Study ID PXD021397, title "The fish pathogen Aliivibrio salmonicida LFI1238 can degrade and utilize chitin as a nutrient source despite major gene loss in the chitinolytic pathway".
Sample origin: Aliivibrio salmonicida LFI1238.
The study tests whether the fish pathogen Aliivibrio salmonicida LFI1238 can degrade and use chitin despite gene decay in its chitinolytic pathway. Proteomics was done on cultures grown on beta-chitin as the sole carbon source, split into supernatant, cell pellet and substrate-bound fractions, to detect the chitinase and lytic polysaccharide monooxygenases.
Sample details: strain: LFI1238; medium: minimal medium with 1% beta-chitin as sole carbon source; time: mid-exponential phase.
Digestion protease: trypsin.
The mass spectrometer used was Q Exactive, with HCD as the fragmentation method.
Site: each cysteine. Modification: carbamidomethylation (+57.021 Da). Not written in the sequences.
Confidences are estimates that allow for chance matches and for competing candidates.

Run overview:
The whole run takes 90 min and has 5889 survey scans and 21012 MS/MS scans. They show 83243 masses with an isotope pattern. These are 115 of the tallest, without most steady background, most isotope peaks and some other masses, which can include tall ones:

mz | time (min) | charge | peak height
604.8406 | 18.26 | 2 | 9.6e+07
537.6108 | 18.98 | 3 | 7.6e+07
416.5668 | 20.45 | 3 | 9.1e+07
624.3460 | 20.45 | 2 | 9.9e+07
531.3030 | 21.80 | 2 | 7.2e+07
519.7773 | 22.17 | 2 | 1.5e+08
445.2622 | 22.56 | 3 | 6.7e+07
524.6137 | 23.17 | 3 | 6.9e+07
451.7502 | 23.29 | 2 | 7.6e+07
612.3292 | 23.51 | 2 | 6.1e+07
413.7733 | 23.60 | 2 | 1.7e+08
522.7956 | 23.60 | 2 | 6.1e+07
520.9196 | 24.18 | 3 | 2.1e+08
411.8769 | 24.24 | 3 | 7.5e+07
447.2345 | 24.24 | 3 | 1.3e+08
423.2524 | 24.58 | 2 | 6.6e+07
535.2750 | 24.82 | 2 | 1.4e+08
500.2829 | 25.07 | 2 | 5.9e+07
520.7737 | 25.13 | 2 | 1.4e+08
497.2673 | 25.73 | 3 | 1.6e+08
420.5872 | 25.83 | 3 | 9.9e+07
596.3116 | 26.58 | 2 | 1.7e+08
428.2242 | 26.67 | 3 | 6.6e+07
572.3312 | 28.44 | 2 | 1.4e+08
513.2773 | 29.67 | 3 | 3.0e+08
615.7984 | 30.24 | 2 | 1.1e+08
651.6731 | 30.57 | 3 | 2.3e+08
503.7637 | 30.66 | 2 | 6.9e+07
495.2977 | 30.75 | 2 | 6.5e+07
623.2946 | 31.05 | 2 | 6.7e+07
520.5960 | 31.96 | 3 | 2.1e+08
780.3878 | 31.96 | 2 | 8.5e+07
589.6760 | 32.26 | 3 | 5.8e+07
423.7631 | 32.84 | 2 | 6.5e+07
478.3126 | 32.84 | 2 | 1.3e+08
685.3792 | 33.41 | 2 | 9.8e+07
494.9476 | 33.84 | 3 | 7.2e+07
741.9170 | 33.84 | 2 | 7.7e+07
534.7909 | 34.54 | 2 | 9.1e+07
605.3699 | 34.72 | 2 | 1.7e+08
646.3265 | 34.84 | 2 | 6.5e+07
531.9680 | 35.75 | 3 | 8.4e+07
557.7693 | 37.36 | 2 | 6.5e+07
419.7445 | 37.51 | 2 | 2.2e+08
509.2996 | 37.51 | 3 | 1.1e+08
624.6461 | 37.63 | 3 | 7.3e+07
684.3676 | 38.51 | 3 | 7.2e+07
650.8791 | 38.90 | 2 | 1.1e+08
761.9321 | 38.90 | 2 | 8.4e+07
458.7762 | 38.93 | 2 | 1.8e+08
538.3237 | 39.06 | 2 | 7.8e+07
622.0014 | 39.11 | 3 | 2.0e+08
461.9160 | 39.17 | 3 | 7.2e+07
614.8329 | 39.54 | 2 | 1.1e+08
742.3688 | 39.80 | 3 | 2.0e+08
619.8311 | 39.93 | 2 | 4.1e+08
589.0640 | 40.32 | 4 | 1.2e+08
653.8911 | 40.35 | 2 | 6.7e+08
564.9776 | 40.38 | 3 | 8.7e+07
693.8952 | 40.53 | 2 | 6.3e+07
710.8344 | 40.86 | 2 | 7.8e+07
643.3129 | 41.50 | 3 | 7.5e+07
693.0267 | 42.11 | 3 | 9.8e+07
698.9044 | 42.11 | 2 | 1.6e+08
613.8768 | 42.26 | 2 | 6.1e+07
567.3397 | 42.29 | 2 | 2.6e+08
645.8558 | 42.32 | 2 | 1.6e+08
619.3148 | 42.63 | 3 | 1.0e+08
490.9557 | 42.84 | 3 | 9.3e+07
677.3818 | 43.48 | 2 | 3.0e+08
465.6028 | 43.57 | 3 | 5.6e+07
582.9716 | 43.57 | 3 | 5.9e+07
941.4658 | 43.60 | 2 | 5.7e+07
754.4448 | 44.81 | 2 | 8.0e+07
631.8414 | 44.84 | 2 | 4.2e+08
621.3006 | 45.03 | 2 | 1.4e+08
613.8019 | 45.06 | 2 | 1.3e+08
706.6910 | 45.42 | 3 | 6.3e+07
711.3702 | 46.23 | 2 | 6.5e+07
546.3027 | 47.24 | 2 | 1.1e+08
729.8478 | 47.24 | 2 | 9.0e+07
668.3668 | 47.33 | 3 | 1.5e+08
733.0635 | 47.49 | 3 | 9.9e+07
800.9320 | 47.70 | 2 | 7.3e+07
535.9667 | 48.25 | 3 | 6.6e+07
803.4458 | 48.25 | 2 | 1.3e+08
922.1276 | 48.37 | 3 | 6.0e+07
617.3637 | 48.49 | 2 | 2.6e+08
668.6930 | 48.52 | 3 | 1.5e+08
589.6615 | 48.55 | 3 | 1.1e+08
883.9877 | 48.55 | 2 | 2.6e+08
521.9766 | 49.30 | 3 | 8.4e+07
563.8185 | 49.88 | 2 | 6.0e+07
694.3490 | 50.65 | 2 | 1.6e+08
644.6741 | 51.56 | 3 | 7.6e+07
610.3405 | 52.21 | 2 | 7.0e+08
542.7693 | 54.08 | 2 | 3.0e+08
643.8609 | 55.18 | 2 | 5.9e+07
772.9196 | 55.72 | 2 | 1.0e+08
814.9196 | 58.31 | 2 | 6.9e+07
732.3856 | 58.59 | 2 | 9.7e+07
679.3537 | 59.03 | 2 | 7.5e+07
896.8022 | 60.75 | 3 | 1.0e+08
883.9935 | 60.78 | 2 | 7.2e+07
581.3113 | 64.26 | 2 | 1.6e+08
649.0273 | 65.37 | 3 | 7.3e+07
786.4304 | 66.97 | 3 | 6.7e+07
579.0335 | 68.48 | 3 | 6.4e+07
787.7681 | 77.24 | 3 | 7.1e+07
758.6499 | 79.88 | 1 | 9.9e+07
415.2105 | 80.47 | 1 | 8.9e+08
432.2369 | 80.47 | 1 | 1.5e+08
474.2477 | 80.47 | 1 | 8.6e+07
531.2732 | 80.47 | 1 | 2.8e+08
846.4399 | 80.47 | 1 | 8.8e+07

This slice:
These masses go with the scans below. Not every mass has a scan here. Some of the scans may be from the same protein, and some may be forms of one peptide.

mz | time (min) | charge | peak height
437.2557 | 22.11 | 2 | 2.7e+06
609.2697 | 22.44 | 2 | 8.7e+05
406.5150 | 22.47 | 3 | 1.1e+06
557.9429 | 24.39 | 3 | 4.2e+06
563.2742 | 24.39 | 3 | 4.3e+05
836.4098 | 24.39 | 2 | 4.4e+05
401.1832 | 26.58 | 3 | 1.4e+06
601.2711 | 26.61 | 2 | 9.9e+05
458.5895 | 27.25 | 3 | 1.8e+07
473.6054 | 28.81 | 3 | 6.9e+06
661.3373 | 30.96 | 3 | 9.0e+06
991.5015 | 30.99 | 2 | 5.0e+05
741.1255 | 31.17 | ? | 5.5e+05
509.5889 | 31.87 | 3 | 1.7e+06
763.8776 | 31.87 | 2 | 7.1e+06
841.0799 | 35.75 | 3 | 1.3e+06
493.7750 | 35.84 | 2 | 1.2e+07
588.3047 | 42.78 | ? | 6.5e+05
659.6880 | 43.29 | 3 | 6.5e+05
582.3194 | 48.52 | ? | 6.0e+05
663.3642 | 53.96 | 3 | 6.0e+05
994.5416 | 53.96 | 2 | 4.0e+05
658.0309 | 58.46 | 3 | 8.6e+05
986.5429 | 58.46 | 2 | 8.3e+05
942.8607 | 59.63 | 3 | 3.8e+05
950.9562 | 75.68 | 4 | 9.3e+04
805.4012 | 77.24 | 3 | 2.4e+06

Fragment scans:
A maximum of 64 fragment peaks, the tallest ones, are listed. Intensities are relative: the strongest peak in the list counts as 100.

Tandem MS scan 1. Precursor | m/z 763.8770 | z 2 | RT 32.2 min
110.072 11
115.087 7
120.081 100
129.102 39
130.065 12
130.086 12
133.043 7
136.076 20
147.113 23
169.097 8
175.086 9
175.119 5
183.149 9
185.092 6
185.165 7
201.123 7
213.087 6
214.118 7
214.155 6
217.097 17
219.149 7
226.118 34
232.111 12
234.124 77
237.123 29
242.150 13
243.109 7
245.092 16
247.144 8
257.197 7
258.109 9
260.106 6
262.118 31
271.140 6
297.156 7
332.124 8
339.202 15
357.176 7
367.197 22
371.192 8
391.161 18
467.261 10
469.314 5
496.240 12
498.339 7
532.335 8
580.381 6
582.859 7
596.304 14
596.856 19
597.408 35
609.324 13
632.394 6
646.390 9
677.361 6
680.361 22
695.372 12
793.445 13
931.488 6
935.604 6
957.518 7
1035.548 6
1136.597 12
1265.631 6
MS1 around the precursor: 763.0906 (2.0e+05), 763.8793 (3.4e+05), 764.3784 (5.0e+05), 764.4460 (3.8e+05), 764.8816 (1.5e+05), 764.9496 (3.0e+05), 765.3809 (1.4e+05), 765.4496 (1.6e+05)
Interpreted peaks:
| m/z | ion |
|---|---|
| 147.113 | y1 |
| 367.197 | y3 |
| 496.240 | y4 |
| 609.324 | y5 |
| 680.361 | y6 |
| 793.445 | y7 |
| 1035.548 | y9 |
| 1136.597 | y10 |
| 1265.631 | y11 |
| 262.118 | b2 |
| 391.161 | b3 |
| 129.102 | y1-H2O |
| 130.086 | y1-NH3 |
| 245.092 | b2-NH3 |
| 234.124 | a2 |
| 214.155 | internal-QL-CO |
| 242.150 | internal-QL |
| 243.109 | internal-NQ |
| 371.192 | internal-ALEG |
| 120.081 | Imm-F |
| 136.076 | Imm-Y |
Sequence: NFETNQLALEGYK 0.99
Source protein: Exported protein (VSAL_II0489, B6ERB2)
Probably co-isolated: KKQIVPQLQEVFA [z=2] - y2 237.123, b2 257.197, b4 498.339, b5 597.408, y8 931.488, b8 935.604

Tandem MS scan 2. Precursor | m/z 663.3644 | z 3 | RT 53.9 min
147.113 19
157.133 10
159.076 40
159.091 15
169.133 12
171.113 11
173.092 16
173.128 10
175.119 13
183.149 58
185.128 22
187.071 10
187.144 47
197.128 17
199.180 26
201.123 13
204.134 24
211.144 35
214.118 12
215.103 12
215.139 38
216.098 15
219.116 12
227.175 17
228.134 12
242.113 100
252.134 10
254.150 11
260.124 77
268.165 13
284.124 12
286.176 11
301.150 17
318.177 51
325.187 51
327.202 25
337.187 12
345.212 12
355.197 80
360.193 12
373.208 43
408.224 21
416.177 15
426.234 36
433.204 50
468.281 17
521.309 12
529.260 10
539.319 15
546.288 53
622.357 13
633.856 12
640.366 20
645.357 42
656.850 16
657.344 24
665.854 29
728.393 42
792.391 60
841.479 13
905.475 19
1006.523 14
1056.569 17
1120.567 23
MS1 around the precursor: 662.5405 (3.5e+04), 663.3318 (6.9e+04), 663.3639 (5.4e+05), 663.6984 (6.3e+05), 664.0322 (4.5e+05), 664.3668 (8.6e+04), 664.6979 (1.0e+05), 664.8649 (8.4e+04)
Interpreted peaks:
| m/z | ion |
|---|---|
| 147.113 | y1 |
| 204.134 | y2 |
| 318.177 | y3 |
| 433.204 | y4 |
| 546.288 | y5 |
| 645.357 | y6 |
| 792.391 | y7 |
| 905.475 | y8 |
| 1006.523 | y9 |
| 1120.567 | y10 |
| 665.854 | y12 2+ |
| 159.076 | b2 |
| 260.124 | b3 |
| 373.208 | b4 |
| 301.150 | y3-NH3 |
| 416.177 | y4-NH3 |
| 529.260 | y5-NH3 |
| 728.393 | y7-CH4SO |
| 841.479 | y8-CH4SO |
| 1056.569 | y10-CH4SO |
| 633.856 | y12-CH4SO 2+ |
| 656.850 | y12-H2O 2+ |
| 657.344 | y12-NH3 2+ |
| 242.113 | b3-H2O |
| 355.197 | b4-H2O |
| 468.281 | b5-H2O |
| 539.319 | b6-H2O |
| 640.366 | b7-H2O |
| 345.212 | a4 |
| 157.133 | internal-IA-CO |
| 173.092 | internal-AT |
| 183.149 | internal-PL-CO |
| 185.128 | internal-IA |
| 187.144 | internal-TL-CO |
| 197.128 | internal-TL-H2O |
| 199.180 | internal-LI-CO |
| 211.144 | internal-PL |
| 215.139 | internal-TL |
| 216.098 | internal-NT |
| 227.175 | internal-LI |
| 228.134 | internal-LN |
| 268.165 | internal-ATL-H2O |
| 286.176 | internal-ATL |
| 325.187 | internal-PLN |
| 360.193 | internal-LM(+15.99)V |
| 426.234 | internal-TPLN |
Sequence: SATLIATPLNTLM(+15.99)VLDNGK 0.99
Source protein: Exported protein (VSAL_II0489, B6ERB2)

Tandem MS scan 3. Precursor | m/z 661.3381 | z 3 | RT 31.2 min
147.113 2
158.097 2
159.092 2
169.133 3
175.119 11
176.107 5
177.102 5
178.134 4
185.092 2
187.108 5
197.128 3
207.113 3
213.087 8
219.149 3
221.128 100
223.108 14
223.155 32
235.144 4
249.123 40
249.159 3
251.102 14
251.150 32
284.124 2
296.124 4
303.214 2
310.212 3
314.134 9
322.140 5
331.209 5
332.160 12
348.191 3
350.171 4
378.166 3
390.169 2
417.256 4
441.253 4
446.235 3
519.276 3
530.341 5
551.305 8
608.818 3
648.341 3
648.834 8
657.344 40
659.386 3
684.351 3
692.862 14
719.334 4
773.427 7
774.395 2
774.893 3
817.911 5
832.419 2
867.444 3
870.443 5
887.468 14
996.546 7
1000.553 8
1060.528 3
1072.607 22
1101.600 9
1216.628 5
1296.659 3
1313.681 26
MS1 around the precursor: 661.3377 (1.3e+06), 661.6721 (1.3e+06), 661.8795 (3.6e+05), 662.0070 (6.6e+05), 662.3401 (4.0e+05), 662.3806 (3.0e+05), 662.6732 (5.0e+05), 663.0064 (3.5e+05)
Interpreted peaks:
| m/z | ion |
|---|---|
| 175.119 | y1 |
| 303.214 | y2 |
| 417.256 | y3 |
| 530.341 | y4 |
| 659.386 | y5 |
| 773.427 | y6 |
| 887.468 | y7 |
| 1000.553 | y8 |
| 1101.600 | y9 |
| 551.305 | y9 2+ |
| 1216.628 | y10 |
| 608.818 | y10 2+ |
| 1313.681 | y11 |
| 657.344 | y11 2+ |
| 692.862 | y12 2+ |
| 774.395 | y13 2+ |
| 817.911 | y14 2+ |
| 867.444 | y15 2+ |
| 249.123 | b2 |
| 348.191 | b3 |
| 870.443 | y7-NH3 |
| 1296.659 | y11-NH3 |
| 648.341 | y11-H2O 2+ |
| 648.834 | y11-NH3 2+ |
| 684.351 | y12-NH3 2+ |
| 221.128 | a2 |
| 185.092 | internal-PD-CO |
| 187.108 | internal-VS |
| 213.087 | internal-PD |
| 223.108 | internal-SY-CO |
| 251.102 | internal-SY |
| 284.124 | internal-APD |
| 296.124 | internal-PDT-H2O |
| 314.134 | internal-PDT |
| 322.140 | internal-SYA |
| 332.160 | internal-YAP |
| 350.171 | internal-VSY |
| 774.893 | y13 2+ M+1 |
Sequence: TFVSYAPDTLNNELNKR 0.99
Source protein: Exported protein (VSAL_II0489, B6ERB2)

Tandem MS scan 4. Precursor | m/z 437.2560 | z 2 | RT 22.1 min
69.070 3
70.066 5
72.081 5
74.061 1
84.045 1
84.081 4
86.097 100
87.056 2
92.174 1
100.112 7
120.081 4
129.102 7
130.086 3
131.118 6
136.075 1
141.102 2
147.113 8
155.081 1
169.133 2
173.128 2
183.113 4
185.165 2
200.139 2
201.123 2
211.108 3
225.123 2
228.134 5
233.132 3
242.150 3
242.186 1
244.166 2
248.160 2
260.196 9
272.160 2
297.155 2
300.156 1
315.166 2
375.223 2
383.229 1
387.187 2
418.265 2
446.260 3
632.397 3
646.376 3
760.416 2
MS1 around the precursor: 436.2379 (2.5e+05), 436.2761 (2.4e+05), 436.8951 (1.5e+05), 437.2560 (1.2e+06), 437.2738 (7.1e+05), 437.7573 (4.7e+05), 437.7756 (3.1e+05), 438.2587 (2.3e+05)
Interpreted peaks:
| m/z | ion |
|---|---|
| 147.113 | y1 |
| 260.196 | y2 |
| 375.223 | y3 |
| 446.260 | y4 |
| 646.376 | y6 |
| 760.416 | y7 |
| 228.134 | b2 |
| 315.166 | b3 |
| 129.102 | y1-H2O |
| 130.086 | y1-NH3 |
| 242.186 | y2-H2O |
| 211.108 | b2-NH3 |
| 297.155 | b3-H2O |
| 200.139 | a2 |
| 173.128 | internal-SL-CO |
| 183.113 | internal-SL-H2O |
| 201.123 | internal-SL |
| 272.160 | internal-SLA |
| 300.156 | internal-LAD |
| 387.187 | internal-SLAD |
| 84.081 | Imm-K-NH3 |
| 86.097 | Imm-L/I |
| 87.056 | Imm-N |
Sequence: INSLADLK 0.99
Source protein: Exported protein (VSAL_II0489, B6ERB2)

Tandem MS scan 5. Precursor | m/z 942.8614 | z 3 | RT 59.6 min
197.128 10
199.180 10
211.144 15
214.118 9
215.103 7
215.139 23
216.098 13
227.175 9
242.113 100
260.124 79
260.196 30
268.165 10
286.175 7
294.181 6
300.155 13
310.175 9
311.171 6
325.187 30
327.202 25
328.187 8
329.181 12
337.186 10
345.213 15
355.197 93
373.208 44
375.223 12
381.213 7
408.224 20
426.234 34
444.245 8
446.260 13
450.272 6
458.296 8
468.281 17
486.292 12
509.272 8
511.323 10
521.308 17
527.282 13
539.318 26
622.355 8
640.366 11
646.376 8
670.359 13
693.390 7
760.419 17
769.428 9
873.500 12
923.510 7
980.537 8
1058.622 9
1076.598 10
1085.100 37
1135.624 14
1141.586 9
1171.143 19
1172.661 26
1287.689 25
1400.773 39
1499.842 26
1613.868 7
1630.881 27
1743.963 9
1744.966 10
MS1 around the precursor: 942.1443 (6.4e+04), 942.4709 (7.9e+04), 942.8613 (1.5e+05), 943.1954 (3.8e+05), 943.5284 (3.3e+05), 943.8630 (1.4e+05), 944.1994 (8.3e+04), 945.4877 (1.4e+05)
Against scan 4, this peptide measures about 1953.06 Da heavier. Recurring here: that scan's y2, y3, y4, y6 and y7.
Interpreted peaks:
| m/z | ion |
|---|---|
| 260.196 | y2 |
| 375.223 | y3 |
| 446.260 | y4 |
| 646.376 | y6 |
| 760.419 | y7 |
| 873.500 | y8 |
| 1058.622 | y10 |
| 1172.661 | y11 |
| 1287.689 | y12 |
| 1400.773 | y13 |
| 1499.842 | y14 |
| 1630.881 | y15 |
| 1743.963 | y16 |
| 1085.100 | y20 2+ |
| 1135.624 | y21 2+ |
| 1171.143 | y22 2+ |
| 260.124 | b3 |
| 373.208 | b4 |
| 486.292 | b5 |
| 1613.868 | y15-NH3 |
| 242.113 | b3-H2O |
| 355.197 | b4-H2O |
| 468.281 | b5-H2O |
| 539.318 | b6-H2O |
| 640.366 | b7-H2O |
| 345.213 | a4 |
| 458.296 | a5 |
| 197.128 | internal-TL-H2O |
| 199.180 | internal-LI-CO |
| 211.144 | internal-PL |
| 215.139 | internal-TL |
| 216.098 | internal-NT |
| 227.175 | internal-LI |
| 268.165 | internal-ATL-H2O |
| 286.175 | internal-ATL |
| 300.155 | internal-LAD |
| 311.171 | internal-LNT-H2O |
| 325.187 | internal-PLN |
| 328.187 | internal-VLD |
| 329.181 | internal-LNT |
| 426.234 | internal-TPLN |
| 670.359 | internal-PLNTLM |
| 1744.966 | y16 M+1 |
Sequence: SATLIATPLNTLMVLDNGKINSLADLK 0.99
Source protein: Exported protein (VSAL_II0489, B6ERB2)

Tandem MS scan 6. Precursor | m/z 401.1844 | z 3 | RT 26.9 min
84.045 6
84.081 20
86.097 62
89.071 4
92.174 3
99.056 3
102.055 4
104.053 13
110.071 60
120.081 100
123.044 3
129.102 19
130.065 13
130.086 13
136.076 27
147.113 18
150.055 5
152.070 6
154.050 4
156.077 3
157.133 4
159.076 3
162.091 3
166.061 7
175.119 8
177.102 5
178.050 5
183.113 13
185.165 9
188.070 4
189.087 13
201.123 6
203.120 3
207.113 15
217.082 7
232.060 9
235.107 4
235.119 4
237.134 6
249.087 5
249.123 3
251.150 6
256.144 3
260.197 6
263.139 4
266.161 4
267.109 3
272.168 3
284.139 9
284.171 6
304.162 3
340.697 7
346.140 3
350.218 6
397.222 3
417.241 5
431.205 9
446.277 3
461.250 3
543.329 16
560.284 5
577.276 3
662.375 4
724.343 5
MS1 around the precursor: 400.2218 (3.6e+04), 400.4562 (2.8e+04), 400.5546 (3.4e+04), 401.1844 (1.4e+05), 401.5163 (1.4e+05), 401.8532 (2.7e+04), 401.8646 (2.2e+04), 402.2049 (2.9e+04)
Interpreted peaks:
| m/z | ion |
|---|---|
| 147.113 | y1 |
| 284.171 | y2 |
| 207.113 | y3 2+ |
| 560.284 | y4 |
| 235.107 | b2 |
| 129.102 | y1-H2O |
| 130.086 | y1-NH3 |
| 266.161 | y2-H2O |
| 346.140 | b3-H2O |
| 84.045 | Imm-E-H2O |
| 84.081 | Imm-K-NH3 |
| 102.055 | Imm-E |
| 104.053 | Imm-M |
| 110.071 | Imm-H |
| 120.081 | Imm-F |
Sequence: FSEFMFEHK 0.99
Source protein: Exported protein (VSAL_II0489, B6ERB2)

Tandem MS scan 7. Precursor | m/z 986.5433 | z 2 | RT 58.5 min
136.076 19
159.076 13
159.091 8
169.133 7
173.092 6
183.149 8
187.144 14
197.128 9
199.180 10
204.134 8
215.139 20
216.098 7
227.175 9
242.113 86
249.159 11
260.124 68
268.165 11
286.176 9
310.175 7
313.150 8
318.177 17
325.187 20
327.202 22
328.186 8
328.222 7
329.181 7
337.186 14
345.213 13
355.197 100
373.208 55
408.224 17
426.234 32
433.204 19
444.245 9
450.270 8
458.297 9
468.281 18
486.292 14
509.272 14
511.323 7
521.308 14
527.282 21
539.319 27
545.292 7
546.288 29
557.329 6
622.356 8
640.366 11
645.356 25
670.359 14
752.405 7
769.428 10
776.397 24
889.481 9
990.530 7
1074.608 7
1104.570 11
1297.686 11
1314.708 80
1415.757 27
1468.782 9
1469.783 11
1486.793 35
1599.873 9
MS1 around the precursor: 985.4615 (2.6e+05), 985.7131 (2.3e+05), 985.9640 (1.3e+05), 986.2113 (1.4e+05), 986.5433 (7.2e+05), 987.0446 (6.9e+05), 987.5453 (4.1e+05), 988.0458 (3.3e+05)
Against scan 2, the neutral mass is about 16.00 Da lighter. Recurring here: that scan's b2, b3, b4, y2, y3, y4, y5 and y6. Moved by the same mass: that scan's y7 to 776.397, y8 to 889.481, y9 to 990.530, y10 to 1104.570.
Interpreted peaks:
| m/z | ion |
|---|---|
| 204.134 | y2 |
| 318.177 | y3 |
| 433.204 | y4 |
| 546.288 | y5 |
| 645.356 | y6 |
| 776.397 | y7 |
| 889.481 | y8 |
| 990.530 | y9 |
| 1104.570 | y10 |
| 1314.708 | y12 |
| 1415.757 | y13 |
| 1486.793 | y14 |
| 1599.873 | y15 |
| 159.076 | b2 |
| 260.124 | b3 |
| 373.208 | b4 |
| 486.292 | b5 |
| 557.329 | b6 |
| 1297.686 | y12-NH3 |
| 1468.782 | y14-H2O |
| 242.113 | b3-H2O |
| 355.197 | b4-H2O |
| 468.281 | b5-H2O |
| 539.319 | b6-H2O |
| 640.366 | b7-H2O |
| 345.213 | a4 |
| 458.297 | a5 |
| 173.092 | internal-AT |
| 187.144 | internal-TL-CO |
| 197.128 | internal-TL-H2O |
| 199.180 | internal-LI-CO |
| 215.139 | internal-TL |
| 216.098 | internal-NT |
| 227.175 | internal-LI |
| 268.165 | internal-ATL-H2O |
| 286.176 | internal-ATL |
| 325.187 | internal-PLN |
| 328.186 | internal-VLD |
| 328.222 | internal-TLI |
| 329.181 | internal-LNT |
| 426.234 | internal-TPLN |
| 670.359 | internal-PLNTLM |
| 1469.783 | y14-H2O M+1 |
Sequence: SATLIATPLNTLMVLDNGK 0.99
Source protein: Exported protein (VSAL_II0489, B6ERB2)

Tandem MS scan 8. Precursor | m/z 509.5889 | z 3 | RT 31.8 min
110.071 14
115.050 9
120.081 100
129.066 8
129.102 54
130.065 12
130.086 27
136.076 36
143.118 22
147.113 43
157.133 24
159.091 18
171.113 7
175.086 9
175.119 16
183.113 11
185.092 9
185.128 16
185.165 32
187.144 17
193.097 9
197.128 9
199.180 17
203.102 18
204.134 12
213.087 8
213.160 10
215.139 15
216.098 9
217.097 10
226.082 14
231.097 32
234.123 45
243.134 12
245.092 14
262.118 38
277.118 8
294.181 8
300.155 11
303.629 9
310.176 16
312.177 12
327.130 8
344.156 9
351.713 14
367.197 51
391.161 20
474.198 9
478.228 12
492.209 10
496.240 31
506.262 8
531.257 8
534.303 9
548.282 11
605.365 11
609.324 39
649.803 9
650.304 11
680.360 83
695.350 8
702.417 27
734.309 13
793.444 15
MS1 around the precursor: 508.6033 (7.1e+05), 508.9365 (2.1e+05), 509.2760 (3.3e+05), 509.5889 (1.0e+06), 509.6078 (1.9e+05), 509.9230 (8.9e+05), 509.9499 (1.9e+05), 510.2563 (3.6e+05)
The same neutral mass as scan 1, in a different charge state and at about the same time. Shared peaks include scan 1's b2, b3, y1, y3, y4, y5, y6 and y7.
Interpreted peaks:
| m/z | ion |
|---|---|
| 147.113 | y1 |
| 310.176 | y2 |
| 367.197 | y3 |
| 496.240 | y4 |
| 609.324 | y5 |
| 680.360 | y6 |
| 793.444 | y7 |
| 262.118 | b2 |
| 391.161 | b3 |
| 492.209 | b4 |
| 734.309 | b6 |
| 129.102 | y1-H2O |
| 130.086 | y1-NH3 |
| 478.228 | y4-H2O |
| 245.092 | b2-NH3 |
| 474.198 | b4-H2O |
| 234.123 | a2 |
| 157.133 | internal-LA-CO |
| 185.128 | internal-LA |
| 203.102 | internal-ET-CO |
| 213.087 | internal-ET-H2O |
| 215.139 | internal-LE-CO |
| 216.098 | internal-TN |
| 231.097 | internal-ET |
| 243.134 | internal-LE |
| 277.118 | internal-FE |
| 300.155 | internal-LEG |
| 344.156 | internal-TNQ |
| 120.081 | Imm-F |
| 136.076 | Imm-Y |
Sequence: NFETNQLALEGYK 0.99
Source protein: Exported protein (VSAL_II0489, B6ERB2)

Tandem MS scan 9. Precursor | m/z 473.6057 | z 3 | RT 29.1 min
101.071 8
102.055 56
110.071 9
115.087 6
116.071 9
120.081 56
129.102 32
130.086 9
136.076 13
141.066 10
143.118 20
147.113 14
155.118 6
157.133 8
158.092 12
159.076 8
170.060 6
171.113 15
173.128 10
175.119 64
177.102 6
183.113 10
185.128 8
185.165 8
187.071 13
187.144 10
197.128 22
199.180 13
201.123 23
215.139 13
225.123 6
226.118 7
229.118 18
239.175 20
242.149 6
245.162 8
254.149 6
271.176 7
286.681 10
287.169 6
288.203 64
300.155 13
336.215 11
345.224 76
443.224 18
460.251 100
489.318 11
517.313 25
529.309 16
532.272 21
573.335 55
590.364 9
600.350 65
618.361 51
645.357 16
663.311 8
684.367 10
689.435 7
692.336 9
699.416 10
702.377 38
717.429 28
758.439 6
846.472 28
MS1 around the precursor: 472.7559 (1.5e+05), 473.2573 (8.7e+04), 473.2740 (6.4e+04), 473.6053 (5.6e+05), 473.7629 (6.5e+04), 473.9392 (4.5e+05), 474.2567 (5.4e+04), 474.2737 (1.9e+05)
Interpreted peaks: no assignments
Sequence: none found

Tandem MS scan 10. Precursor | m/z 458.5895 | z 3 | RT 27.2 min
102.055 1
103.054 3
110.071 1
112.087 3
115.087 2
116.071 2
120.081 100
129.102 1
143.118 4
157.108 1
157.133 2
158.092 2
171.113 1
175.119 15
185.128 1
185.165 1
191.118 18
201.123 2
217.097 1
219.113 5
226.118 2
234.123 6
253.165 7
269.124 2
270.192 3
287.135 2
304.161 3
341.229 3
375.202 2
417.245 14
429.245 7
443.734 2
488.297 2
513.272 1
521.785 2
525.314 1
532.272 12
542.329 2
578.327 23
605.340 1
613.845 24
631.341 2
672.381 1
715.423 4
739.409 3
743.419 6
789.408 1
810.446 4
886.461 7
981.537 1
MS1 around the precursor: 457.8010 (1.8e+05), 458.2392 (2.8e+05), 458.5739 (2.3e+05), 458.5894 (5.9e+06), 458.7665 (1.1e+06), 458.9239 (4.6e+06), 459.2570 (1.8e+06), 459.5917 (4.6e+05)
Interpreted peaks:
| m/z | ion |
|---|---|
| 175.119 | y1 |
| 304.161 | y2 |
| 417.245 | y3 |
| 532.272 | y4 |
| 631.341 | y5 |
| 789.408 | y7 |
| 886.461 | y8 |
| 443.734 | y8 2+ |
| 521.785 | y9 2+ |
| 578.327 | y10 2+ |
| 613.845 | y11 2+ |
| 219.113 | b2 |
| 488.297 | b4 |
| 672.381 | b6 |
| 743.419 | b7 |
| 157.108 | y1-H2O |
| 158.092 | y1-NH3 |
| 287.135 | y2-NH3 |
| 513.272 | y9-NH3 2+ |
| 191.118 | a2 |
| 715.423 | a7 |
| 143.118 | internal-AV-CO |
| 157.133 | internal-AL-CO |
| 171.113 | internal-AV |
| 185.128 | internal-AL |
| 270.192 | internal-LR |
| 341.229 | internal-ALR |
| 102.055 | Imm-E |
| 112.087 | Imm-R-NH3 |
| 120.081 | Imm-F |
Sequence: FALRPSAVDLER 0.99
Source protein: Exported protein (VSAL_II0489, B6ERB2)

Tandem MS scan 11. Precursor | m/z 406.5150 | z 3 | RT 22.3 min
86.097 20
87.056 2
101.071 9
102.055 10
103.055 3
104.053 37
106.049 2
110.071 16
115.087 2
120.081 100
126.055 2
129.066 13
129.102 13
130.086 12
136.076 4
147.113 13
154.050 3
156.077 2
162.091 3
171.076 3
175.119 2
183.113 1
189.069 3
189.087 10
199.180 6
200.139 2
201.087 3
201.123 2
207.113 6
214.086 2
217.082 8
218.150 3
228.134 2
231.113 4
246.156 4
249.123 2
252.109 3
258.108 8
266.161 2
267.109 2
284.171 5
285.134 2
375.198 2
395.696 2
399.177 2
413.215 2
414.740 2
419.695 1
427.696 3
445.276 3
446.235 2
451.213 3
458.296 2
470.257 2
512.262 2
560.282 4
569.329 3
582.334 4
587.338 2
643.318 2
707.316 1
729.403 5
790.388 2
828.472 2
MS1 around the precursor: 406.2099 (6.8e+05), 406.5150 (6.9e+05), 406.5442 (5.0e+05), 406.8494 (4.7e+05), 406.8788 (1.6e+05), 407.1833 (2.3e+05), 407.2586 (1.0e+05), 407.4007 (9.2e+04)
Against scan 6, this peptide measures about 15.99 Da heavier. Recurring here: scan 6's y1, y2, y3 2+ and y4.
Interpreted peaks:
| m/z | ion |
|---|---|
| 147.113 | y1 |
| 284.171 | y2 |
| 413.215 | y3 |
| 207.113 | y3 2+ |
| 560.282 | y4 |
| 707.316 | y5 |
| 427.696 | y6 2+ |
| 129.102 | y1-H2O |
| 130.086 | y1-NH3 |
| 266.161 | y2-H2O |
| 643.318 | y5-CH4SO |
| 790.388 | y6-CH4SO |
| 395.696 | y6-CH4SO 2+ |
| 189.087 | internal-SE-CO |
| 217.082 | internal-SE |
| 267.109 | internal-EH |
| 102.055 | Imm-E |
| 104.053 | Imm-M |
| 110.071 | Imm-H |
| 120.081 | Imm-F |
Sequence: FSEFM(+15.99)FEHK 0.99
Source protein: Exported protein (VSAL_II0489, B6ERB2)
Probably co-isolated: MGAEVFHNLAK [z=3] - b2 189.069, y2 218.150, y4 445.276, y5 582.334, y6 729.403, y7 828.472

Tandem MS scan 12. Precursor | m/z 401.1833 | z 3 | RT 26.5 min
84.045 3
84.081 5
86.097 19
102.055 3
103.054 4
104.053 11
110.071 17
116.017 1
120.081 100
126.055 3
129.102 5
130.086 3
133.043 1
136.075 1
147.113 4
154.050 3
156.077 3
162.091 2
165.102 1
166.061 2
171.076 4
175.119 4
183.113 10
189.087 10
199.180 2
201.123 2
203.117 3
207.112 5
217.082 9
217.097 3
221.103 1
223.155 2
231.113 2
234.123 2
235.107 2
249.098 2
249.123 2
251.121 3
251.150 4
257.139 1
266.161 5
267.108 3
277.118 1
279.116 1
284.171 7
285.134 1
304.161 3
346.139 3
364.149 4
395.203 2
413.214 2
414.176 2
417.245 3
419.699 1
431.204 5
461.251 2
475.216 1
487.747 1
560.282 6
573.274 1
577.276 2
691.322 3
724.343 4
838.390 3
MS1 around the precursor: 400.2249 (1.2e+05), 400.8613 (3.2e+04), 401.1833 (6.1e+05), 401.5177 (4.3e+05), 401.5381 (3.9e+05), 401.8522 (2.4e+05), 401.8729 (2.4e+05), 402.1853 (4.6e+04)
Same precursor as scan 6 and at about the same time. Shared peaks include that scan's b2, y1, y2, y3 2+ and y4.
Interpreted peaks:
| m/z | ion |
|---|---|
| 147.113 | y1 |
| 284.171 | y2 |
| 413.214 | y3 |
| 207.112 | y3 2+ |
| 560.282 | y4 |
| 691.322 | y5 |
| 838.390 | y6 |
| 419.699 | y6 2+ |
| 235.107 | b2 |
| 364.149 | b3 |
| 129.102 | y1-H2O |
| 130.086 | y1-NH3 |
| 266.161 | y2-H2O |
| 395.203 | y3-H2O |
| 475.216 | y7-H2O 2+ |
| 217.097 | b2-H2O |
| 346.139 | b3-H2O |
| 189.087 | internal-SE-CO |
| 217.082 | internal-SE |
| 249.098 | internal-EH-H2O |
| 249.123 | internal-EF-CO |
| 251.121 | internal-FM-CO |
| 267.108 | internal-EH |
| 277.118 | internal-EF |
| 279.116 | internal-FM |
| 414.176 | internal-FEH |
| 84.045 | Imm-E-H2O |
| 84.081 | Imm-K-NH3 |
| 102.055 | Imm-E |
| 104.053 | Imm-M |
| 110.071 | Imm-H |
| 120.081 | Imm-F |
Sequence: FSEFMFEHK 0.99
Source protein: Exported protein (VSAL_II0489, B6ERB2)

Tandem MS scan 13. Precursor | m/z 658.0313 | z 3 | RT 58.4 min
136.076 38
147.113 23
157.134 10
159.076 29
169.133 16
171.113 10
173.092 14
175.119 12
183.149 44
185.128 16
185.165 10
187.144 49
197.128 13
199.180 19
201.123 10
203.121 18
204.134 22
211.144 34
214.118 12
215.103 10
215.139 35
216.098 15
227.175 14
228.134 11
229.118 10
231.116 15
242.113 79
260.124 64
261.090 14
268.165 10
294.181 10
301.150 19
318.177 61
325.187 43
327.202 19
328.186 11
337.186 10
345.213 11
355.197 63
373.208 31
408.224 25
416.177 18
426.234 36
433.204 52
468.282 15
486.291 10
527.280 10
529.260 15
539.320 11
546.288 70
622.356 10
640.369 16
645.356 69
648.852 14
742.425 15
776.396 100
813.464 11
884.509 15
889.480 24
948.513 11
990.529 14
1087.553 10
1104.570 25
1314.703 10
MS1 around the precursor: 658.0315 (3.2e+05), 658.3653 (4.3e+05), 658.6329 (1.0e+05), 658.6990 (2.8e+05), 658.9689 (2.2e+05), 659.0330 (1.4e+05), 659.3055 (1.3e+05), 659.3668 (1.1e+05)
The same neutral mass as scan 7, at another charge and at about the same time. The peaks in common include scan 7's y4, y5, y6, y7, y8, y9, y10 and y12.
Interpreted peaks:
| m/z | ion |
|---|---|
| 147.113 | y1 |
| 204.134 | y2 |
| 318.177 | y3 |
| 433.204 | y4 |
| 546.288 | y5 |
| 645.356 | y6 |
| 776.396 | y7 |
| 889.480 | y8 |
| 990.529 | y9 |
| 1104.570 | y10 |
| 1314.703 | y12 |
| 159.076 | b2 |
| 260.124 | b3 |
| 373.208 | b4 |
| 486.291 | b5 |
| 301.150 | y3-NH3 |
| 416.177 | y4-NH3 |
| 529.260 | y5-NH3 |
| 1087.553 | y10-NH3 |
| 648.852 | y12-H2O 2+ |
| 242.113 | b3-H2O |
| 355.197 | b4-H2O |
| 468.282 | b5-H2O |
| 539.320 | b6-H2O |
| 640.369 | b7-H2O |
| 345.213 | a4 |
| 157.134 | internal-IA-CO |
| 173.092 | internal-AT |
| 183.149 | internal-PL-CO |
| 185.128 | internal-IA |
| 187.144 | internal-TL-CO |
| 197.128 | internal-TL-H2O |
| 199.180 | internal-LI-CO |
| 201.123 | internal-LD-CO |
| 203.121 | internal-MV-CO |
| 211.144 | internal-PL |
| 215.139 | internal-TL |
| 216.098 | internal-NT |
| 227.175 | internal-LI |
| 228.134 | internal-LN |
| 229.118 | internal-LD |
| 231.116 | internal-MV |
| 325.187 | internal-PLN |
| 328.186 | internal-VLD |
| 426.234 | internal-TPLN |
Sequence: SATLIATPLNTLMVLDNGK 0.99
Source protein: Exported protein (VSAL_II0489, B6ERB2)

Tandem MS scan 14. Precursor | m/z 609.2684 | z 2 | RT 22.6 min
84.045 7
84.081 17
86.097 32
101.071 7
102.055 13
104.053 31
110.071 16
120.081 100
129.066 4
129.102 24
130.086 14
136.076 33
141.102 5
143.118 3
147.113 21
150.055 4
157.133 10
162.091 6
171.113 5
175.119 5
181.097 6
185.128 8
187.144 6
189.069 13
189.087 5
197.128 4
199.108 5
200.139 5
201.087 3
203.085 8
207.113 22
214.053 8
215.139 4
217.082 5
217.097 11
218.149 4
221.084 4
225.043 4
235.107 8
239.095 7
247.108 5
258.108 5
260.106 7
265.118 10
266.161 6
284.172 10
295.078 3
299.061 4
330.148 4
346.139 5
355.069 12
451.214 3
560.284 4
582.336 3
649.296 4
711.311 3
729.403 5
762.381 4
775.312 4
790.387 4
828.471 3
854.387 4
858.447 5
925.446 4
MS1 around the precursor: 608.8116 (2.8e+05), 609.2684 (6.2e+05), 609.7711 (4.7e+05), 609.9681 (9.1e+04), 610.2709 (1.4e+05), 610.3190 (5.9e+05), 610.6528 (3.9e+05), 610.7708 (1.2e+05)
Same neutral mass as scan 11, at another charge and at about the same time. Recurring here: scan 11's y1, y2 and y4.
Interpreted peaks:
| m/z | ion |
|---|---|
| 147.113 | y1 |
| 284.172 | y2 |
| 560.284 | y4 |
| 854.387 | y6 |
| 235.107 | b2 |
| 129.102 | y1-H2O |
| 130.086 | y1-NH3 |
| 266.161 | y2-H2O |
| 790.387 | y6-CH4SO |
| 217.097 | b2-H2O |
| 346.139 | b3-H2O |
| 207.113 | a2 |
| 84.045 | Imm-E-H2O |
| 84.081 | Imm-K-NH3 |
| 102.055 | Imm-E |
| 104.053 | Imm-M |
| 110.071 | Imm-H |
| 120.081 | Imm-F |
Sequence: FSEFM(+15.99)FEHK 0.99
Source protein: Exported protein (VSAL_II0489, B6ERB2)
Probably co-isolated: MGAEVFHNLAK [z=2] - b2 189.069, y2 218.149, b3 260.106, y5 582.336, y6 729.403, y7 828.471

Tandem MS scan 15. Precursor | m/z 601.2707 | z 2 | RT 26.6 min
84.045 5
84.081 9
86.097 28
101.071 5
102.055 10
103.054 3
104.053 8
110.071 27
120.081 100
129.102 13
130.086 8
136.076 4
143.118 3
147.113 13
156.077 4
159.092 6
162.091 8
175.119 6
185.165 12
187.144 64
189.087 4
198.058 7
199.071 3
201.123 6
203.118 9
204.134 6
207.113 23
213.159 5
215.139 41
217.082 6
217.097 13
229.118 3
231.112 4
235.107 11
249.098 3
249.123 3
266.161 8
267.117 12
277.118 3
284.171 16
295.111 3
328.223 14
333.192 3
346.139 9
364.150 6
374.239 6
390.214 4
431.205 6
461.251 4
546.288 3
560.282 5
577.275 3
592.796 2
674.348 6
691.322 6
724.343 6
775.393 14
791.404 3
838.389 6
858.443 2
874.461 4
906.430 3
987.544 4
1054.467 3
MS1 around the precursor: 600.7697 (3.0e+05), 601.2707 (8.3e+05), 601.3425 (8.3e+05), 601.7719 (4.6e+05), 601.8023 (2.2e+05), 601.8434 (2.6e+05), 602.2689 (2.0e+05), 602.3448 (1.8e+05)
Same neutral mass as scan 12, at another charge and at about the same time. Recurring here: scan 12's b2, b3, y1, y2, y4, y5 and y6.
Interpreted peaks:
| m/z | ion |
|---|---|
| 147.113 | y1 |
| 284.171 | y2 |
| 560.282 | y4 |
| 691.322 | y5 |
| 838.389 | y6 |
| 1054.467 | y8 |
| 235.107 | b2 |
| 364.150 | b3 |
| 129.102 | y1-H2O |
| 130.086 | y1-NH3 |
| 266.161 | y2-H2O |
| 217.097 | b2-H2O |
| 346.139 | b3-H2O |
| 207.113 | a2 |
| 84.045 | Imm-E-H2O |
| 84.081 | Imm-K-NH3 |
| 102.055 | Imm-E |
| 104.053 | Imm-M |
| 110.071 | Imm-H |
| 120.081 | Imm-F |
Sequence: FSEFMFEHK 0.99
Source protein: Exported protein (VSAL_II0489, B6ERB2)
Probably co-isolated: TILVTGAGDGIGK [z=2] - y2 204.134, b2 215.139, b3 328.223, y4 374.239, y6 546.288, y8 674.348, y9 775.393, y10 874.461, y11 987.544

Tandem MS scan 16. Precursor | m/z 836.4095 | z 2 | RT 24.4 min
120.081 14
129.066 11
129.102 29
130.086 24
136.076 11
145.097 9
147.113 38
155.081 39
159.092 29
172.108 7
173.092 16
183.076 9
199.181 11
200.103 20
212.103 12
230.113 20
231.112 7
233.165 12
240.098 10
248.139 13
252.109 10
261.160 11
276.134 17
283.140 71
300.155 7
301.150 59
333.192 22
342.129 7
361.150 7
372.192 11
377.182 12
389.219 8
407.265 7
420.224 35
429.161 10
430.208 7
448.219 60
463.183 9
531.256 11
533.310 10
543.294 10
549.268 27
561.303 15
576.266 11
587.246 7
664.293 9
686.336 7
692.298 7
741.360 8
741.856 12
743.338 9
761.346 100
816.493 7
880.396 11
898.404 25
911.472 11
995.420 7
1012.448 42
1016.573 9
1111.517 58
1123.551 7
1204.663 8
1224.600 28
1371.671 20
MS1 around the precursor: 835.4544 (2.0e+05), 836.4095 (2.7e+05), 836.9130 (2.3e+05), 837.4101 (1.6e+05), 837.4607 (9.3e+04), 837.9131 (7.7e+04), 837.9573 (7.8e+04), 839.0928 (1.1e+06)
Interpreted peaks:
| m/z | ion |
|---|---|
| 147.113 | y1 |
| 333.192 | y2 |
| 420.224 | y3 |
| 549.268 | y4 |
| 664.293 | y5 |
| 761.346 | y6 |
| 898.404 | y7 |
| 1012.448 | y8 |
| 1111.517 | y9 |
| 1224.600 | y10 |
| 1371.671 | y11 |
| 686.336 | y11 2+ |
| 173.092 | b2 |
| 301.150 | b3 |
| 448.219 | b4 |
| 561.303 | b5 |
| 911.472 | b8 |
| 1123.551 | b10 |
| 129.102 | y1-H2O |
| 130.086 | y1-NH3 |
| 531.256 | y4-H2O |
| 743.338 | y6-H2O |
| 880.396 | y7-H2O |
| 995.420 | y8-NH3 |
| 741.360 | y12-H2O 2+ |
| 741.856 | y12-NH3 2+ |
| 155.081 | b2-H2O |
| 283.140 | b3-H2O |
| 430.208 | b4-H2O |
| 543.294 | b5-H2O |
| 145.097 | a2 |
| 533.310 | a5 |
| 212.103 | internal-TQ-H2O |
| 230.113 | internal-TQ |
| 233.165 | internal-FI-CO |
| 248.139 | internal-QF-CO |
| 252.109 | internal-NH |
| 261.160 | internal-FI |
| 276.134 | internal-QF |
| 342.129 | internal-PDE |
| 377.182 | internal-TQF |
| 389.219 | internal-QFI |
| 429.161 | internal-PDES |
| 120.081 | Imm-F |
| 159.092 | Imm-W |
Sequence: ATQFIVNHPDESWK 0.99
Source protein: Exported protein (VSAL_II0489, B6ERB2)

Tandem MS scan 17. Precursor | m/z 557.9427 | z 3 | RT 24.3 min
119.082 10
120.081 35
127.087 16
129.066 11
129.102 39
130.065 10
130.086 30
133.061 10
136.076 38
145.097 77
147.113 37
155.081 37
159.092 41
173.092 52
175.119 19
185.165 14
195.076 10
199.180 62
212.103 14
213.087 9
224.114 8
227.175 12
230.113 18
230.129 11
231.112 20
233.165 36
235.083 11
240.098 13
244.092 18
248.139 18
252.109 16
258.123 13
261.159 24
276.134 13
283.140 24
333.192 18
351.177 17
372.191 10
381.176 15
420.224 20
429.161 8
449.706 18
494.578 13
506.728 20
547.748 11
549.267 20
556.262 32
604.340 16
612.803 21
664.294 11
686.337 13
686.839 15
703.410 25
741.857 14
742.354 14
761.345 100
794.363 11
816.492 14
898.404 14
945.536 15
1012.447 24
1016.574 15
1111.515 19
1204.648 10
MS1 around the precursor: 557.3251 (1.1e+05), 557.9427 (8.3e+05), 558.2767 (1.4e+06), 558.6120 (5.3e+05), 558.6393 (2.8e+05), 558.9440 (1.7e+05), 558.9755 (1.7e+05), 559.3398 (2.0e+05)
Same neutral mass as scan 16, at another charge and at about the same time. Shared peaks include scan 16's y3, y4, y5, y6, y7, y8, y9 and y11 2+.
Interpreted peaks:
| m/z | ion |
|---|---|
| 147.113 | y1 |
| 333.192 | y2 |
| 420.224 | y3 |
| 549.267 | y4 |
| 664.294 | y5 |
| 761.345 | y6 |
| 381.176 | y6 2+ |
| 898.404 | y7 |
| 449.706 | y7 2+ |
| 1012.447 | y8 |
| 506.728 | y8 2+ |
| 1111.515 | y9 |
| 556.262 | y9 2+ |
| 612.803 | y10 2+ |
| 686.337 | y11 2+ |
| 173.092 | b2 |
| 129.102 | y1-H2O |
| 130.086 | y1-NH3 |
| 547.748 | y9-NH3 2+ |
| 741.857 | y12-NH3 2+ |
| 155.081 | b2-H2O |
| 283.140 | b3-H2O |
| 145.097 | a2 |
| 212.103 | internal-TQ-H2O |
| 213.087 | internal-PD |
| 224.114 | internal-NH-CO |
| 230.113 | internal-TQ |
| 233.165 | internal-FI-CO |
| 248.139 | internal-QF-CO |
| 252.109 | internal-NH |
| 261.159 | internal-FI |
| 276.134 | internal-QF |
| 351.177 | internal-VNH |
| 429.161 | internal-PDES |
| 120.081 | Imm-F |
| 159.092 | Imm-W |
| 686.839 | y11 2+ M+1 |
| 742.354 | y12-NH3 2+ M+1 |
Sequence: ATQFIVNHPDESWK 0.99
Source protein: Exported protein (VSAL_II0489, B6ERB2)
Probably co-isolated: LIDQSTAEIVETAKR [z=3] - y1 175.119, b2 227.175, y5 604.340, y6 703.410, y7 816.492, y8 945.536, y9 1016.574, y11 1204.648

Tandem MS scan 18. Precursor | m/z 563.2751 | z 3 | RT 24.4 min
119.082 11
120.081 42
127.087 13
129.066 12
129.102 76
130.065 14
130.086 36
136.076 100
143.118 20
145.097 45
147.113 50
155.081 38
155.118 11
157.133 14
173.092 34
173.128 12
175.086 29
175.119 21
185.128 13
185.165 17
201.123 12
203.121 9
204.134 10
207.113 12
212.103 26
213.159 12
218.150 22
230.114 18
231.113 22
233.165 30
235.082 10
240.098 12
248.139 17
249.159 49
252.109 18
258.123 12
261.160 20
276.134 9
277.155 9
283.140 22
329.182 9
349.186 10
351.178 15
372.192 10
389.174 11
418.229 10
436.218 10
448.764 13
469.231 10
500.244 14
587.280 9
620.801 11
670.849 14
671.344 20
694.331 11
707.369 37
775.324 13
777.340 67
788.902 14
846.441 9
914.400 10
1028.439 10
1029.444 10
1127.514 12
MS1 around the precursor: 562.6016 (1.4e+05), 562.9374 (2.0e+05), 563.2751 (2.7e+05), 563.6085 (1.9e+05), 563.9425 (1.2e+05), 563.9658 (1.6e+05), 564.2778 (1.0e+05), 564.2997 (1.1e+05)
Against scan 17, the neutral mass is about 16.00 Da heavier. The peaks in common include scan 17's b2 and y1. Shifted by that mass, divided by the ion's charge: that scan's y2 to 349.186, y3 to 436.218, y6 to 777.340, y6 2+ to 389.174, y7 to 914.400.
Interpreted peaks:
| m/z | ion |
|---|---|
| 147.113 | y1 |
| 349.186 | y2 |
| 436.218 | y3 |
| 777.340 | y6 |
| 389.174 | y6 2+ |
| 914.400 | y7 |
| 1028.439 | y8 |
| 1127.514 | y9 |
| 620.801 | y10 2+ |
| 694.331 | y11 2+ |
| 173.092 | b2 |
| 129.102 | y1-H2O |
| 130.086 | y1-NH3 |
| 155.081 | b2-H2O |
| 145.097 | a2 |
| 351.178 | internal-VNH |
| 120.081 | Imm-F |
| 1029.444 | y8 M+1 |
Sequence: ATQFIVNHPDESW(+15.99)K 0.90
Source protein: Exported protein (VSAL_II0489, B6ERB2)

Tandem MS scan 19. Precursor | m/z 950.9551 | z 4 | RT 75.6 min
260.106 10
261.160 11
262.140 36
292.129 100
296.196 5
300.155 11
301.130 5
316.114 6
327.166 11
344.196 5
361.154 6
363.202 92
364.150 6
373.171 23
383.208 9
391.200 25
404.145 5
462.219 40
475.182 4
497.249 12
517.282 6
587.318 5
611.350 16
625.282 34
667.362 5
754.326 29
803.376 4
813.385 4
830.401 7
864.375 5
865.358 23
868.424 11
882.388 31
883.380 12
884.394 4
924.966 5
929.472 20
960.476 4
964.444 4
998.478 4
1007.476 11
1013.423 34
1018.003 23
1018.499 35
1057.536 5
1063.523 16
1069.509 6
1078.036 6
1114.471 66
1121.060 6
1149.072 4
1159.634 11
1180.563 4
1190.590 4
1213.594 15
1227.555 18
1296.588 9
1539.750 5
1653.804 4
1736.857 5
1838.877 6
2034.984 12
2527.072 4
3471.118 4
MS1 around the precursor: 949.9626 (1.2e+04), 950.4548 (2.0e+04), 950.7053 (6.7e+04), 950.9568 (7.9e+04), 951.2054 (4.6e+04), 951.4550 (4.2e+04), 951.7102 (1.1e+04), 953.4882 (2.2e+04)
Interpreted peaks: no assignments
Sequence: no peptide assigned

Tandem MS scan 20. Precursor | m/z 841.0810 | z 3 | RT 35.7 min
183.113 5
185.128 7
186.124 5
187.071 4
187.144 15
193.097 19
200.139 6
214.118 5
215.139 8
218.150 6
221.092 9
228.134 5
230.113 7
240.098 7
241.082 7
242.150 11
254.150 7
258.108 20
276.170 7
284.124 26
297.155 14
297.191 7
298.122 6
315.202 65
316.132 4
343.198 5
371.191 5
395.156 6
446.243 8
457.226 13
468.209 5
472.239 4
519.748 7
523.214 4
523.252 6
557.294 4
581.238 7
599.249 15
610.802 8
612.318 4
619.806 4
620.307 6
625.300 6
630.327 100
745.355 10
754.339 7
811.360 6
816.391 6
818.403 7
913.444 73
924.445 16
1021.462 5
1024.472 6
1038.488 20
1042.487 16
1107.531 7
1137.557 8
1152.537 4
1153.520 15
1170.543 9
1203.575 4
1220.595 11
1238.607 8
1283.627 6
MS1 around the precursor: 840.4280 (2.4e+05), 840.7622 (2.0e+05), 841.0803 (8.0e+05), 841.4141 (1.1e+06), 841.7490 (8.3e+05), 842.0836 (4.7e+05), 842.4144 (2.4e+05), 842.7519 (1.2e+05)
Interpreted peaks:
| m/z | ion |
|---|---|
| 218.150 | y2 |
| 315.202 | y3 |
| 446.243 | y4 |
| 630.327 | y6 |
| 745.355 | y7 |
| 816.391 | y8 |
| 913.444 | y9 |
| 457.226 | y9 2+ |
| 1042.487 | y10 |
| 1170.543 | y11 |
| 1283.627 | y12 |
| 221.092 | b2 |
| 625.300 | b5 |
| 754.339 | b6 |
| 811.360 | b7 |
| 924.445 | b8 |
| 1038.488 | b9 |
| 519.748 | b9 2+ |
| 1137.557 | b10 |
| 1238.607 | b11 |
| 619.806 | b11 2+ |
| 1152.537 | b21 2+ |
| 200.139 | y2-H2O |
| 297.191 | y3-H2O |
| 612.318 | y6-H2O |
| 1024.472 | y10-H2O |
| 1153.520 | y11-NH3 |
| 1021.462 | b9-NH3 |
| 1220.595 | b11-H2O |
| 610.802 | b11-H2O 2+ |
| 193.097 | a2 |
| 186.124 | internal-NV-CO |
| 187.071 | internal-EG |
| 187.144 | internal-TI-CO |
| 214.118 | internal-NV |
| 215.139 | internal-TI |
| 228.134 | internal-LN |
| 230.113 | internal-QE-CO |
| 240.098 | internal-QE-H2O |
| 242.150 | internal-IQ |
| 258.108 | internal-QE |
| 276.170 | internal-FK |
| 284.124 | internal-PAD |
| 298.122 | internal-PSM-H2O |
| 316.132 | internal-PSM |
| 343.198 | internal-TIQ |
| 371.191 | internal-IQE |
| 468.209 | internal-PADPS |
| 472.239 | internal-TIQE |
| 599.249 | internal-PADPSM |
| 620.307 | b11 2+ M+1 |
Sequence: GYFKEEGLNVTIQEPADPSMPAK 0.99
Source protein: Exported protein (VSAL_II0489, B6ERB2)

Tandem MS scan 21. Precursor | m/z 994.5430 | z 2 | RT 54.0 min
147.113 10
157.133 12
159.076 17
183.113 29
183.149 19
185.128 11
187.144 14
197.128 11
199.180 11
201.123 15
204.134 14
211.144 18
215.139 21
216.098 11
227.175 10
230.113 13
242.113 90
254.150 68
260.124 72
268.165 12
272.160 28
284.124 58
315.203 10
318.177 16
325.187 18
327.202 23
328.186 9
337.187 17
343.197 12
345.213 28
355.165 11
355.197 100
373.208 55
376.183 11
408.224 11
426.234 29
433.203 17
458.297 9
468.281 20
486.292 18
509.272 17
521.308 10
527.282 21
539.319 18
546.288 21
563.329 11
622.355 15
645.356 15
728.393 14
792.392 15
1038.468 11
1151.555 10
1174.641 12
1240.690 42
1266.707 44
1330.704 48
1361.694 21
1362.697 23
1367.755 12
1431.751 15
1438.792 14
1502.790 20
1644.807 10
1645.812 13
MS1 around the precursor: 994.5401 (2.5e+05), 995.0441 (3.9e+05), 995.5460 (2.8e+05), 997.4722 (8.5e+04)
Same neutral mass as scan 2, in a different charge state and at about the same time. Shared peaks include that scan's b4, y1, y2, y3, y4, y5, y6 and y7.
Interpreted peaks:
| m/z | ion |
|---|---|
| 147.113 | y1 |
| 204.134 | y2 |
| 318.177 | y3 |
| 433.203 | y4 |
| 546.288 | y5 |
| 645.356 | y6 |
| 792.392 | y7 |
| 1330.704 | y12 |
| 1431.751 | y13 |
| 1502.790 | y14 |
| 159.076 | b2 |
| 260.124 | b3 |
| 373.208 | b4 |
| 486.292 | b5 |
| 728.393 | y7-CH4SO |
| 1266.707 | y12-CH4SO |
| 1367.755 | y13-CH4SO |
| 1438.792 | y14-CH4SO |
| 242.113 | b3-H2O |
| 355.197 | b4-H2O |
| 468.281 | b5-H2O |
| 539.319 | b6-H2O |
| 345.213 | a4 |
| 458.297 | a5 |
| 157.133 | internal-IA-CO |
| 183.149 | internal-PL-CO |
| 185.128 | internal-IA |
| 187.144 | internal-TL-CO |
| 197.128 | internal-TL-H2O |
| 199.180 | internal-LI-CO |
| 211.144 | internal-PL |
| 215.139 | internal-TL |
| 216.098 | internal-NT |
| 227.175 | internal-LI |
| 325.187 | internal-PLN |
| 328.186 | internal-VLD |
| 426.234 | internal-TPLN |
Sequence: SATLIATPLNTLM(+15.99)VLDNGK 0.99
Source protein: Exported protein (VSAL_II0489, B6ERB2)

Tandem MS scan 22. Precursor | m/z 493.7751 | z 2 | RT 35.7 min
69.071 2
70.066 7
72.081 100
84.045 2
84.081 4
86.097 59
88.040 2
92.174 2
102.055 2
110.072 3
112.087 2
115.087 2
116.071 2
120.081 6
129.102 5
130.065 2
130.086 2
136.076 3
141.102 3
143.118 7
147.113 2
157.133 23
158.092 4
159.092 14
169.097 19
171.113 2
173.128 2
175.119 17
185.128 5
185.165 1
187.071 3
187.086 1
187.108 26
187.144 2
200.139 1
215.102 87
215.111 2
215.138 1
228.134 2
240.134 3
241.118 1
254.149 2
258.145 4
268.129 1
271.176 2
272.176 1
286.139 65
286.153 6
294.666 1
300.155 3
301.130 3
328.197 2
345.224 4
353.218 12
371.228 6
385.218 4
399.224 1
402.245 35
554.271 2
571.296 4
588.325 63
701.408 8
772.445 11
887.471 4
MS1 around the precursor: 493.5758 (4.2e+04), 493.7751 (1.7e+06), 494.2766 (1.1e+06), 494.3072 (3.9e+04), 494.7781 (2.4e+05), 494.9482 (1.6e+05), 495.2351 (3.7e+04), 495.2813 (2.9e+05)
Interpreted peaks:
| m/z | ion |
|---|---|
| 175.119 | y1 |
| 345.224 | y3 |
| 402.245 | y4 |
| 588.325 | y5 |
| 294.666 | y5 2+ |
| 701.408 | y6 |
| 772.445 | y7 |
| 887.471 | y8 |
| 215.102 | b2 |
| 286.139 | b3 |
| 399.224 | b4 |
| 158.092 | y1-NH3 |
| 271.176 | y2-NH3 |
| 328.197 | y3-NH3 |
| 385.218 | y4-NH3 |
| 571.296 | y5-NH3 |
| 286.153 | y5-NH3 2+ |
| 268.129 | b3-H2O |
| 187.108 | a2 |
| 258.145 | a3 |
| 371.228 | a4 |
| 143.118 | internal-GL-CO |
| 157.133 | internal-AI-CO |
| 171.113 | internal-GL |
| 185.128 | internal-AI |
| 187.071 | internal-DA |
| 228.134 | internal-GGL |
| 300.155 | internal-DAI |
| 301.130 | internal-WGG |
| 72.081 | Imm-V |
| 86.097 | Imm-L/I |
| 88.040 | Imm-D |
| 112.087 | Imm-R-NH3 |
| 159.092 | Imm-W |
Sequence: VDAIWGGLR 0.99
Source protein: Exported protein (VSAL_II0489, B6ERB2)

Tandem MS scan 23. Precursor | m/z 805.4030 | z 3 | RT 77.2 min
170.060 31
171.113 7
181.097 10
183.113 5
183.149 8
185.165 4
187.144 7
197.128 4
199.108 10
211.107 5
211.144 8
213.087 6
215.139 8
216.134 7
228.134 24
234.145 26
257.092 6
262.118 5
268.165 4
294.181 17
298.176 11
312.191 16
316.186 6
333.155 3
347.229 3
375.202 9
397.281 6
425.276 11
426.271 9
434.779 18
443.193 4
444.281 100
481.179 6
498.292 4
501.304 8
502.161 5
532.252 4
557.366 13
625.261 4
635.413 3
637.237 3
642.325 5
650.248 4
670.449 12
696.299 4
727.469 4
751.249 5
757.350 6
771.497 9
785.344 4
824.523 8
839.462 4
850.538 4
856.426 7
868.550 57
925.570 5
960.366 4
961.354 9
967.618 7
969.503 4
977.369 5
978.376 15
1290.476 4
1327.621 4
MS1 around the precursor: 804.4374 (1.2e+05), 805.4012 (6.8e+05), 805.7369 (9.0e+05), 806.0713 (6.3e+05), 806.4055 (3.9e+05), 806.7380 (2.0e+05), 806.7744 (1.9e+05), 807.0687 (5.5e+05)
Interpreted peaks: no assignments
Sequence: no reliable match

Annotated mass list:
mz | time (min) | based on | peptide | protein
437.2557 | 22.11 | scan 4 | INSLADLK | Exported protein (B6ERB2)
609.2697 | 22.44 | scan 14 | FSEFM(+15.99)FEHK | Exported protein (B6ERB2)
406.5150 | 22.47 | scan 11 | FSEFM(+15.99)FEHK | Exported protein (B6ERB2)
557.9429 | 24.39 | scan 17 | ATQFIVNHPDESWK | Exported protein (B6ERB2)
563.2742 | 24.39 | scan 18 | ATQFIVNHPDESW(+15.99)K | Exported protein (B6ERB2)
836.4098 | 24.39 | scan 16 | ATQFIVNHPDESWK | Exported protein (B6ERB2)
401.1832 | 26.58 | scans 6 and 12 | FSEFMFEHK | Exported protein (B6ERB2)
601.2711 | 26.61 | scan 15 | FSEFMFEHK | Exported protein (B6ERB2)
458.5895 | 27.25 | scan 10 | FALRPSAVDLER | Exported protein (B6ERB2)
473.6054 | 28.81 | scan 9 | unassigned | -
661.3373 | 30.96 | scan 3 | TFVSYAPDTLNNELNKR | Exported protein (B6ERB2)
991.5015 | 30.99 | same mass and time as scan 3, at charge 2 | TFVSYAPDTLNNELNKR | Exported protein (B6ERB2)
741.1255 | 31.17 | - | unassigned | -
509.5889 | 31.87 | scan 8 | NFETNQLALEGYK | Exported protein (B6ERB2)
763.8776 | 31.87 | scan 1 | NFETNQLALEGYK | Exported protein (B6ERB2)
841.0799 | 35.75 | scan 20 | GYFKEEGLNVTIQEPADPSMPAK | Exported protein (B6ERB2)
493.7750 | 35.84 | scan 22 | VDAIWGGLR | Exported protein (B6ERB2)
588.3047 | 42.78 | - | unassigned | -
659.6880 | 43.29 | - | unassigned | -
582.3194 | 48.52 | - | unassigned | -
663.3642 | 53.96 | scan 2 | SATLIATPLNTLM(+15.99)VLDNGK | Exported protein (B6ERB2)
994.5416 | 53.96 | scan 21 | SATLIATPLNTLM(+15.99)VLDNGK | Exported protein (B6ERB2)
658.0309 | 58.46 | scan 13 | SATLIATPLNTLMVLDNGK | Exported protein (B6ERB2)
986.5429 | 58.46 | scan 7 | SATLIATPLNTLMVLDNGK | Exported protein (B6ERB2)
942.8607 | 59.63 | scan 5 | SATLIATPLNTLMVLDNGKINSLADLK | Exported protein (B6ERB2)
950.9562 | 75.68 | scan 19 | unassigned | -
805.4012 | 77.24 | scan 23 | unassigned | -

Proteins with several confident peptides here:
- Scans 1, 2, 3, 4, 5, 6, 7, 8, 10, 11, 12, 13, 14, 15, 16, 17, 18, 20, 21 and 22: 10 peptides of Exported protein (VSAL_II0489, B6ERB2). These scans cover residues 50-72, 102-128, 176-197, 238-268, 277-288 and 292-300 of its 315 residues.